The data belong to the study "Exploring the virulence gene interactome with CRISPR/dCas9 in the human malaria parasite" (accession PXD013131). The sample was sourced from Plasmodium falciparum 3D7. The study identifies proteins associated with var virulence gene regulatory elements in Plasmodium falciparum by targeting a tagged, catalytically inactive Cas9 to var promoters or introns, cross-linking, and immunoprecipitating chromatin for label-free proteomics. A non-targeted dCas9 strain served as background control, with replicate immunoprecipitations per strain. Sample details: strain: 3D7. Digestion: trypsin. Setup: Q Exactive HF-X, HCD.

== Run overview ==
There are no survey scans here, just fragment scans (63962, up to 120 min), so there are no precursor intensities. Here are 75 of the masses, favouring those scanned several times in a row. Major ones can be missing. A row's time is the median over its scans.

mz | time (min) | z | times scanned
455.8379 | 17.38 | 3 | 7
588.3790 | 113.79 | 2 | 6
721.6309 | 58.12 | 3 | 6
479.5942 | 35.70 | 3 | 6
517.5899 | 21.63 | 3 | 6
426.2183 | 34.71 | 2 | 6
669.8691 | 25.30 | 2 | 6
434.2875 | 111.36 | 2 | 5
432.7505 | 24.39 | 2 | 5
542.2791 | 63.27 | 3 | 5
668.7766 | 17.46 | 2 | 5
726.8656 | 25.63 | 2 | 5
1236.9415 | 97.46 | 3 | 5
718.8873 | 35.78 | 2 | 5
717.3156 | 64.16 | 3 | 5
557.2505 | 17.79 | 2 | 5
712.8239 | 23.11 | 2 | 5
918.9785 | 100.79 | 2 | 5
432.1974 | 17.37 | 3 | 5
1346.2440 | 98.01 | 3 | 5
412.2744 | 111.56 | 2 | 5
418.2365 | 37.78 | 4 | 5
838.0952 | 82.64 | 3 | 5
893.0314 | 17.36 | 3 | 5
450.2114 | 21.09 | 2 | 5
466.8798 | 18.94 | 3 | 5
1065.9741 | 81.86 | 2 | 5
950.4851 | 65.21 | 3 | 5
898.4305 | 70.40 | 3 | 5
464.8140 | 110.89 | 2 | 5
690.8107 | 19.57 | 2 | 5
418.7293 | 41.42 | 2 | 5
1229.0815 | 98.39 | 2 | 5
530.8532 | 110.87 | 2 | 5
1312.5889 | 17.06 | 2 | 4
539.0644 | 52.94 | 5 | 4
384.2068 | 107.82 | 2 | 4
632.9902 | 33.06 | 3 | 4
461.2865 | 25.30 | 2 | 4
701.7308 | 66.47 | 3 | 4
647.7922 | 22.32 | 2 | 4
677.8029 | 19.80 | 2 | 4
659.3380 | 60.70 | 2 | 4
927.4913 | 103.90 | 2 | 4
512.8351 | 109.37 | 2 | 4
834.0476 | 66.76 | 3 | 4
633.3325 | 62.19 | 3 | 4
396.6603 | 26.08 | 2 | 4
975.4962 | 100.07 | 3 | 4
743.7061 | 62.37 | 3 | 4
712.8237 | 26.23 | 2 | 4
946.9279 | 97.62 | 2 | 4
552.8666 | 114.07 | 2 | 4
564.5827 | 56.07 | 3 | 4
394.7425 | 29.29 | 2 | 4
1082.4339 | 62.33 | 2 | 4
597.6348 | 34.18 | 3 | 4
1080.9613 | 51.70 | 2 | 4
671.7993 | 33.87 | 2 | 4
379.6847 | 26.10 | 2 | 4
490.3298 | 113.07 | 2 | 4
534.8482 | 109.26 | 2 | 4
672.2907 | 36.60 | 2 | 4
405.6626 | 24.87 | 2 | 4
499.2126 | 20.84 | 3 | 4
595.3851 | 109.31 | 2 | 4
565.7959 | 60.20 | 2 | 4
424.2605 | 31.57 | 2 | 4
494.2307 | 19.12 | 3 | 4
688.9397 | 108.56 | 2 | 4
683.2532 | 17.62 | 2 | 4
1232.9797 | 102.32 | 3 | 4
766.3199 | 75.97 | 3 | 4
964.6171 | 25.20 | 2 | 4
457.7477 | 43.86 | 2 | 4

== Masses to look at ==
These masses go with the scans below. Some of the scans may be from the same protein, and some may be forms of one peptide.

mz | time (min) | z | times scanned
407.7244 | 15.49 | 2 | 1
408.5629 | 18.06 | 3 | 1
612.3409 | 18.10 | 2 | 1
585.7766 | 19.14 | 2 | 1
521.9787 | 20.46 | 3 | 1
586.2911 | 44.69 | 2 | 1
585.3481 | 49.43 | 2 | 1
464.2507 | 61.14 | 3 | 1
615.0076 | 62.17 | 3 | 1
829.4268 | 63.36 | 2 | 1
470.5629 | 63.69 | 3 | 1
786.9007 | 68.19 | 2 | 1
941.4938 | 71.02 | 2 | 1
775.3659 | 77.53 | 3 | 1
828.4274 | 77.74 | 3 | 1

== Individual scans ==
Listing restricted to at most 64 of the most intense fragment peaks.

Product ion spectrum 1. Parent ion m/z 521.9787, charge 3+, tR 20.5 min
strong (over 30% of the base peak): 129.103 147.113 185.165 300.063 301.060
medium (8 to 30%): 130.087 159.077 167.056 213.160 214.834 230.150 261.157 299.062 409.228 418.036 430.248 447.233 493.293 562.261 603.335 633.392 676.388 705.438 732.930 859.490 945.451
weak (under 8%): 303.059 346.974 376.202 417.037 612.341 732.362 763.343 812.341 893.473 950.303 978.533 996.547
Peptide: VLKQVHPETGVTKK (0.99)
From: Histone H2B (PF3D7_0714000, Q8IBV7)
Peak assignments: 129.103 y1-18, 185.165 a2, 147.113 y1, 859.490 y8, 676.388 y12(2+), 130.087 y1-17, 732.930 y13(2+), 705.438 b6, 213.160 b2, 633.392 y6, 430.248 y8(2+), 603.335 y11-18(2+), 612.341 y11(2+), 978.533 y9-18, 996.547 y9

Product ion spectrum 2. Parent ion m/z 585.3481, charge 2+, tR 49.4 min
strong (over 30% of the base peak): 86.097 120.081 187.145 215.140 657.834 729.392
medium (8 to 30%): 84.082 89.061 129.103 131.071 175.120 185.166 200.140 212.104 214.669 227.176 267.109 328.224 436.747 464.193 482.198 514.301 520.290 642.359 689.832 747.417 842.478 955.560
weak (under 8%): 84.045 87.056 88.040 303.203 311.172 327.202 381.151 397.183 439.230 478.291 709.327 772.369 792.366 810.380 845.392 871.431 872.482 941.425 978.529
Peptide: TIILSGAPNVGK (0.99)
From: Nucleolar GTP-binding protein 1 (PF3D7_0612900, C6KSX2)
Peak assignments: 187.145 a2, 86.097 imm. L/I, 215.140 b2, 729.392 y8, 129.103 y1-18, 514.301 y5, 842.478 y9, 328.224 b3, 84.082 imm. K-17, 955.560 y10, 642.359 y7, 227.176 internal II, 212.104 internal PN, 87.056 imm. N, 311.172 internal PNV, 303.203 y3

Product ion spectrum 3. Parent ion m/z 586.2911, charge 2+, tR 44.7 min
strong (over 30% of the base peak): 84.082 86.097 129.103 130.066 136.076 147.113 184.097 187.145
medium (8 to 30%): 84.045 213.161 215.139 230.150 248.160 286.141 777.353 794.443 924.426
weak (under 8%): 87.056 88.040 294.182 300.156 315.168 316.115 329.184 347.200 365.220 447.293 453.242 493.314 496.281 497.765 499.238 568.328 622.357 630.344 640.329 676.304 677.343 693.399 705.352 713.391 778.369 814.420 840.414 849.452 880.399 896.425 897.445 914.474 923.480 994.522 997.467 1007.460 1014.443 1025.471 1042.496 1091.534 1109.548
Peptide: [Acetyl]-SQFRDTFTK (0.99)
From: Translocation protein SEC63, putative (PF3D7_1318800, Q8IEC8)
Peak assignments: 129.103 y1-18, 84.082 imm. K-17, 147.113 y1, 248.160 y2, 84.045 imm. Q-17, 924.426 b7, 230.150 y2-18, 777.353 b6, 896.425 a7, 676.304 b5, 1025.471 b8, 88.040 imm. D, 897.445 y7-17, 1007.460 b8-18, 496.281 y4, 914.474 y7

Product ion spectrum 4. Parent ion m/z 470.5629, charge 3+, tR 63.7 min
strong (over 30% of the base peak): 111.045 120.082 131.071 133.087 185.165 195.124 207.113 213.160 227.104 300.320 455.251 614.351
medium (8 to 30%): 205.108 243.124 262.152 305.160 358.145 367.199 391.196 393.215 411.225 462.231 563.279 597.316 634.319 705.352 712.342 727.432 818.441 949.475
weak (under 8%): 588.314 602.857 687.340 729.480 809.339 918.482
Peptide: SFPEMLAATAESR (0.99)
From: Translocation protein SEC63, putative (PF3D7_1318800, Q8IEC8)
Peak assignments: 207.113 a2, 120.082 imm. F, 262.152 y2, 563.279 y5, 391.196 y3, 634.319 y6, 462.231 y4, 705.352 y7, 358.145 internal PEM, 818.441 y8, 949.475 y9, 687.340 y7-18

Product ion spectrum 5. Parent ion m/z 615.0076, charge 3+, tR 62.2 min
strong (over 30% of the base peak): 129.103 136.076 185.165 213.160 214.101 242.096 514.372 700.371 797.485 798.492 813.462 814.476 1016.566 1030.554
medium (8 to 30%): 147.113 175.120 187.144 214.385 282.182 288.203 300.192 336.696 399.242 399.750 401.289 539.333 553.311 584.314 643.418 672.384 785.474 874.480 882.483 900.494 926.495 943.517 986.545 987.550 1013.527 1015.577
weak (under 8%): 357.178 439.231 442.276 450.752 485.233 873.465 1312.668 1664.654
Peptide: LREPGFISENGEIILR (0.99)
From: Ubiquitin carboxyl-terminal hydrolase, putative (PF3D7_0726500, Q8IBJ1)
Peak assignments: 700.371 b6, 814.476 y7, 1030.554 y9, 514.372 y4, 813.462 b7, 672.384 a6, 553.311 b5, 1013.527 y9-17, 175.120 y1, 401.289 y3, 288.203 y2, 943.517 y8, 643.418 y5, 399.242 b3, 882.483 b8-18, 926.495 y8-17, 900.494 b8, 450.752 b8(2+)

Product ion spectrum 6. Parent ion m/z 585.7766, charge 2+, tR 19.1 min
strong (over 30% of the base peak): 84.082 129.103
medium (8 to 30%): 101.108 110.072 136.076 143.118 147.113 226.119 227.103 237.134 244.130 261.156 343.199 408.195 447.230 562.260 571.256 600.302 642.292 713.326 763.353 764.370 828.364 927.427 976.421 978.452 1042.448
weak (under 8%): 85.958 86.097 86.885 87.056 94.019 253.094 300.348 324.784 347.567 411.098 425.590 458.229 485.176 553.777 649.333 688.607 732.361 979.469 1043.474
Peptide: KDVDAAYM[Oxidation]NK (0.99)
From: Keratin, type II cytoskeletal 5 (KRT5, P13647, Homo sapiens) (or a close relative), a common contaminant
Peak assignments: 129.103 y1-18, 84.082 imm. K-17, 763.353 b7, 226.119 b2-18, 244.130 b2, 147.113 y1, 1042.448 y9, 978.452 y9-64, 713.326 y6, 136.076 imm. Y, 101.108 a1, 261.156 y2, 828.364 y7, 927.427 y8, 227.103 b2-17, 642.292 y5, 600.302 b6, 408.195 y3, 571.256 y4, 343.199 b3, 649.333 y6-64, 553.777 precursor-64(2+), 458.229 b4, 87.056 imm. N

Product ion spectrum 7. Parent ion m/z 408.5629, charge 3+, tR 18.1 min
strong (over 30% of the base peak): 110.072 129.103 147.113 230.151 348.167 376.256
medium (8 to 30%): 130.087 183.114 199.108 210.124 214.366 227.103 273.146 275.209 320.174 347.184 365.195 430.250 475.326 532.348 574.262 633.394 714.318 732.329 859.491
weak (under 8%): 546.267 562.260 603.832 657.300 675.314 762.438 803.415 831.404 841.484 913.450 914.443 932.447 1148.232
Against scan 1, this peptide measures about 340.25 Da lighter. Recurring here: scan 1's y1, y6, y8 and y8(2+). Shifted by that mass: scan 1's b6 to 365.195 (b3 here).
Peptide: QVHPETGVTKK (0.99)
From: Histone H2B (PF3D7_0714000, Q8IBV7)
Peak assignments: 129.103 y1-18, 110.072 imm. H, 348.167 b3-17, 230.151 internal TK, 147.113 y1, 376.256 y3, 347.184 b3-18, 130.087 y1-17, 532.348 y5, 633.394 y6, 574.262 b5-17, 430.250 y8(2+), 859.491 y8, 210.124 b2-18, 275.209 y2, 732.329 b7-17, 227.103 internal PE, 199.108 internal PE-28, 365.195 b3, 475.326 y4, 762.438 y7, 831.404 b8-17, 675.314 b6-17, 841.484 y8-18, 932.447 b9-17

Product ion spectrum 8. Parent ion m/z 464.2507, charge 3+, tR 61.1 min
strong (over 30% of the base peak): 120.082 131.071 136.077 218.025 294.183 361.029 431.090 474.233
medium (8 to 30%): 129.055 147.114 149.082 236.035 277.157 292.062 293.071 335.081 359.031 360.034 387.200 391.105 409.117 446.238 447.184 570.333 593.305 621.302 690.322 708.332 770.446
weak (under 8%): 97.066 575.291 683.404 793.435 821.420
Peptide: RTESFSLYIFK (0.99)
From: Histone H2B (PF3D7_0714000, Q8IBV7)
Peak assignments: 120.082 imm. F, 136.077 imm. Y, 474.233 b4, 294.183 y2, 570.333 y4, 147.114 y1, 277.157 y2-17, 621.302 b5, 387.200 b3, 446.238 a4, 770.446 y6, 690.322 b6-18, 593.305 a5, 708.332 b6, 821.420 b7

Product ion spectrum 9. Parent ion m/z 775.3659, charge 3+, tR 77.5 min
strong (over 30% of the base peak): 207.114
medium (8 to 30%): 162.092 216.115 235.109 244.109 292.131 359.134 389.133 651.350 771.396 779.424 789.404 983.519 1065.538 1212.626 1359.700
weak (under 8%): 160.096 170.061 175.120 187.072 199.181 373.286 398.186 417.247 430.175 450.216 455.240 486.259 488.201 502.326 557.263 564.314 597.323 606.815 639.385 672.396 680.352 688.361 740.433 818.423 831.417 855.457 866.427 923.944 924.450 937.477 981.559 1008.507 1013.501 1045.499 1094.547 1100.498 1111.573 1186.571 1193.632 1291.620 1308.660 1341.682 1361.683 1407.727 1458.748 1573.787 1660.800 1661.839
Peptide: SFGWDASDVFTQQDTHELLK (0.99)
From: Ubiquitin carboxyl-terminal hydrolase, putative (PF3D7_0726500, Q8IBJ1)
Peak assignments: 207.114 a2, 1359.700 y11, 1212.626 y10, 235.109 b2, 244.109 internal GW, 216.115 internal GW-28, 983.519 y8, 292.131 b3, 359.134 internal GWD, 389.133 internal DASD, 1111.573 y9, 924.450 y16(2+) 13C, 740.433 y6, 855.457 y7, 187.072 internal DA, 923.944 y16(2+), 1094.547 y9-17, 1458.748 y12, 502.326 y4, 680.352 y11(2+), 866.427 y15(2+), 1045.499 y18(2+), 1660.800 y14, 639.385 y5, 430.175 internal GWDA, 606.815 y10(2+), 373.286 y3, 1341.682 y11-18, 1573.787 y13

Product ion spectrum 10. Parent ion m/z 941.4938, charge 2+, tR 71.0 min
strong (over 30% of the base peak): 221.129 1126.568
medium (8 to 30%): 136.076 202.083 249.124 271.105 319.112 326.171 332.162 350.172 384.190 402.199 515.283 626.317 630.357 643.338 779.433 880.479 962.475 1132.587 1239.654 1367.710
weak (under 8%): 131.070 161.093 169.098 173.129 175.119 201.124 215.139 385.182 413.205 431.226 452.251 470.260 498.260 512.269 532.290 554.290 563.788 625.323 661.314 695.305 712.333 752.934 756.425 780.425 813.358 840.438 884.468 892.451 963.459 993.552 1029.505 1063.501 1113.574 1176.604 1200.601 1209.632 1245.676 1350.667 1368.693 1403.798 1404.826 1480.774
Peptide: NSSLLQIPHFDENIVR (0.99)
From: Translocation protein SEC63, putative (PF3D7_1318800, Q8IEC8)
Peak assignments: 1126.568 y9, 384.190 b4-18, 1239.654 y10, 515.283 b5, 202.083 b2, 402.199 b4, 271.105 b3-18, 1367.710 y11, 643.338 b6, 630.357 y5, 626.317 b6-17, 756.425 b7, 201.124 internal SL, 1480.774 y12, 173.129 internal SL-28, 625.323 b6-18, 175.119 y1, 1029.505 y8, 1350.667 y11-17, 498.260 b5-17, 892.451 y7, 563.788 y9(2+), 884.468 y15(2+)

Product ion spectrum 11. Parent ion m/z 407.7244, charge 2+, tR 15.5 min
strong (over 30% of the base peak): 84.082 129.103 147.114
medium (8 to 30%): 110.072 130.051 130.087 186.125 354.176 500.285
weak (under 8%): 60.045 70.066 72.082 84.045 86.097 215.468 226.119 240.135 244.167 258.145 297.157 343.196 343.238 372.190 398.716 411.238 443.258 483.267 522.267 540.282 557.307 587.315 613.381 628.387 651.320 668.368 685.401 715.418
Peptide: [Acetyl]-SGKGPAQK (0.99)
From: Histone H2B (PF3D7_0714000, Q8IBV7)
Peak assignments: 129.103 y1-18, 84.082 imm. K-17, 147.114 y1, 500.285 y5, 130.087 y1-17, 130.051 b1, 354.176 b4-18, 258.145 y2-17, 372.190 b4, 84.045 imm. Q-17, 297.157 b3-18, 685.401 y7, 398.716 precursor-18(2+), 540.282 b6, 60.045 imm. S, 226.119 b5-18(2+), 522.267 b6-18, 70.066 imm. P, 651.320 b7-17, 628.387 y6

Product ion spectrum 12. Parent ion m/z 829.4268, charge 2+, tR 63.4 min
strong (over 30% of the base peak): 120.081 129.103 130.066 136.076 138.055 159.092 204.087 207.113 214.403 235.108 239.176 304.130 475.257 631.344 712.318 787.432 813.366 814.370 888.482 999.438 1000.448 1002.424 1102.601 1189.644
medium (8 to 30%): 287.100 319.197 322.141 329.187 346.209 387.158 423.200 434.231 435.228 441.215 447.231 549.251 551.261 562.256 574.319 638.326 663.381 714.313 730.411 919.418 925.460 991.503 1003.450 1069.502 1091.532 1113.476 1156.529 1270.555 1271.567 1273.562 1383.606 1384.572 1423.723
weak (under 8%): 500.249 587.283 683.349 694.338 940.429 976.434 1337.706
Peptide: FSSFSTLTGVGVEQAK (0.99)
From: Nucleolar GTP-binding protein 1 (PF3D7_0612900, C6KSX2)
Peak assignments: 129.103 y1-18, 120.081 imm. F, 888.482 y9, 631.344 y6, 787.432 y8, 304.130 b3-18, 207.113 a2, 235.108 b2, 1102.601 y11, 1189.644 y12, 475.257 y4, 322.141 b3, 346.209 y3, 329.187 y3-17, 730.411 y7, 574.319 y5

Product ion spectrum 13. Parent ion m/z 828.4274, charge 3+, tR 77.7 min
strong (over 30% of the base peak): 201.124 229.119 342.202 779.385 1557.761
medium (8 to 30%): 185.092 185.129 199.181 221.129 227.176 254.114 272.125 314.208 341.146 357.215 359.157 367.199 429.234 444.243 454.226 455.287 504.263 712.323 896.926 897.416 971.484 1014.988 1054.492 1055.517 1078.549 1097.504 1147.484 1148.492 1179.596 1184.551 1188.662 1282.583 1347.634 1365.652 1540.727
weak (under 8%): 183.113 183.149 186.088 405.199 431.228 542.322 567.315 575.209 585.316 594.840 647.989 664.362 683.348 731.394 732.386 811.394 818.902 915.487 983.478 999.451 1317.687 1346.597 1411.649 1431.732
Peptide: DILLSPSSIPIYSNHDNIVEEK (0.99)
From: Ubiquitin carboxyl-terminal hydrolase, putative (PF3D7_0726500, Q8IBJ1)
Peak assignments: 229.119 b2, 1557.761 y13, 201.124 a2, 342.202 b3, 779.385 y13(2+), 254.114 internal SPS-18, 199.181 internal IL-28, 272.125 internal SPS, 971.484 y17(2+), 1347.634 y11, 227.176 internal IL, 314.208 a3, 359.157 internal SPSS, 1014.988 y18(2+), 1184.551 y10, 455.287 b4, 504.263 y4, 185.092 internal SP, 1097.504 y9, 1540.727 y13-17, 983.478 y8, 405.199 y3, 731.394 y6, 542.322 b5

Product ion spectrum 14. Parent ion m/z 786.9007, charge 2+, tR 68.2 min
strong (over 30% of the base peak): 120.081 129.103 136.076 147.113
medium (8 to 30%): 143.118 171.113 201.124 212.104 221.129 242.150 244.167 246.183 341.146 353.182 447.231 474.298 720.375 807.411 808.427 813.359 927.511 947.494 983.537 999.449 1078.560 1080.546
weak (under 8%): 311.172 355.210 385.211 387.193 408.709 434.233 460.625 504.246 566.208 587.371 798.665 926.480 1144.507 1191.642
Peptide: GLVDM[Oxidation]NPDQILDVK (0.99)
From: Translocation protein SEC63, putative (PF3D7_1318800, Q8IEC8)
Peak assignments: 129.103 y1-18, 147.113 y1, 143.118 a2, 927.511 y8, 171.113 b2, 246.183 y2, 474.298 y4, 341.146 internal PDQ, 587.371 y5, 385.211 b4

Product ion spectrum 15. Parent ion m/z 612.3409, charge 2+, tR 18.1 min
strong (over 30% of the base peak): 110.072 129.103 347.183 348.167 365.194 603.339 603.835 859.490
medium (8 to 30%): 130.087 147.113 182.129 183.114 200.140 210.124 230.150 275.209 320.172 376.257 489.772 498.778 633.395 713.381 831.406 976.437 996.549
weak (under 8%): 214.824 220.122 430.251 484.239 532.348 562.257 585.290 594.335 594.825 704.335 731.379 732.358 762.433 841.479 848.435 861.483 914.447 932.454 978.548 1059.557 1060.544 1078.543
Same neutral mass as scan 7, at another charge and at about the same time. Shared peaks include that scan's y1, y2, y3, y5, y6, y7, y8 and y8(2+).
Peptide: QVHPETGVTKK (0.99)
From: Histone H2B (PF3D7_0714000, Q8IBV7)
Peak assignments: 859.490 y8, 129.103 y1-18, 603.835 precursor-17(2+), 110.072 imm. H, 365.194 b3, 603.339 precursor-18(2+), 347.183 b3-18, 348.167 b3-17, 147.113 y1, 210.124 b2-18, 498.778 y9(2+), 200.140 a2, 996.549 y9, 230.150 internal TK, 130.087 y1-17, 275.209 y2, 376.257 y3, 831.406 b8-17, 633.395 y6, 489.772 y9-18(2+), 430.251 y8(2+), 848.435 b8, 841.479 y8-18, 484.239 internal PETGV, 978.548 y9-18, 1060.544 b10-17, 932.454 b9-17, 762.433 y7, 1059.557 b10-18, 585.290 internal PETGVT, 532.348 y5

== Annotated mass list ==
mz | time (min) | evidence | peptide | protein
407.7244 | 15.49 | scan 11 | [Acetyl]-SGKGPAQK | Histone H2B (Q8IBV7)
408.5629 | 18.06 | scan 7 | QVHPETGVTKK | Histone H2B (Q8IBV7)
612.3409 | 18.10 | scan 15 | QVHPETGVTKK | Histone H2B (Q8IBV7)
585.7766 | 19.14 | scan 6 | KDVDAAYM[Oxidation]NK | KRT5 of Homo sapiens (or a close relative), a contaminant
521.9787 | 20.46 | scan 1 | VLKQVHPETGVTKK | Histone H2B (Q8IBV7)
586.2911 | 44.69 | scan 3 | [Acetyl]-SQFRDTFTK | Translocation protein SEC63, putative (Q8IEC8)
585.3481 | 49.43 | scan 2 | TIILSGAPNVGK | Nucleolar GTP-binding protein 1 (C6KSX2)
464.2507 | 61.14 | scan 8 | RTESFSLYIFK | Histone H2B (Q8IBV7)
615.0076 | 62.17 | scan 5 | LREPGFISENGEIILR | Ubiquitin carboxyl-terminal hydrolase, putative (Q8IBJ1)
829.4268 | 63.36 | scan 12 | FSSFSTLTGVGVEQAK | Nucleolar GTP-binding protein 1 (C6KSX2)
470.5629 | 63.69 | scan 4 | SFPEMLAATAESR | Translocation protein SEC63, putative (Q8IEC8)
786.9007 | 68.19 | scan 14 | GLVDM[Oxidation]NPDQILDVK | Translocation protein SEC63, putative (Q8IEC8)
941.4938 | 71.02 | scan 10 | NSSLLQIPHFDENIVR | Translocation protein SEC63, putative (Q8IEC8)
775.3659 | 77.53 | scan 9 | SFGWDASDVFTQQDTHELLK | Ubiquitin carboxyl-terminal hydrolase, putative (Q8IBJ1)
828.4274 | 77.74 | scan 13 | DILLSPSSIPIYSNHDNIVEEK | Ubiquitin carboxyl-terminal hydrolase, putative (Q8IBJ1)

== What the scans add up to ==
- Scans 1, 7, 8, 11 and 15: 4 peptides of Histone H2B (PF3D7_0714000, Q8IBV7). These scans cover residues 2-9 and 30-54 of its 123 residues.
- Scans 2 and 12: 2 peptides of Nucleolar GTP-binding protein 1 (PF3D7_0612900, C6KSX2). These scans cover residues 173-184 and 323-338 of its 686 residues.
- Scans 3, 4, 10 and 14: 4 peptides of Translocation protein SEC63, putative (PF3D7_1318800, Q8IEC8). These scans cover residues 2-10, 272-284, 387-402 and 427-440 of its 651 residues.
- Scans 5, 9 and 13: 3 peptides of Ubiquitin carboxyl-terminal hydrolase, putative (PF3D7_0726500, Q8IBJ1). These scans cover residues 217-232, 457-478 and 950-969 of its 3183 residues.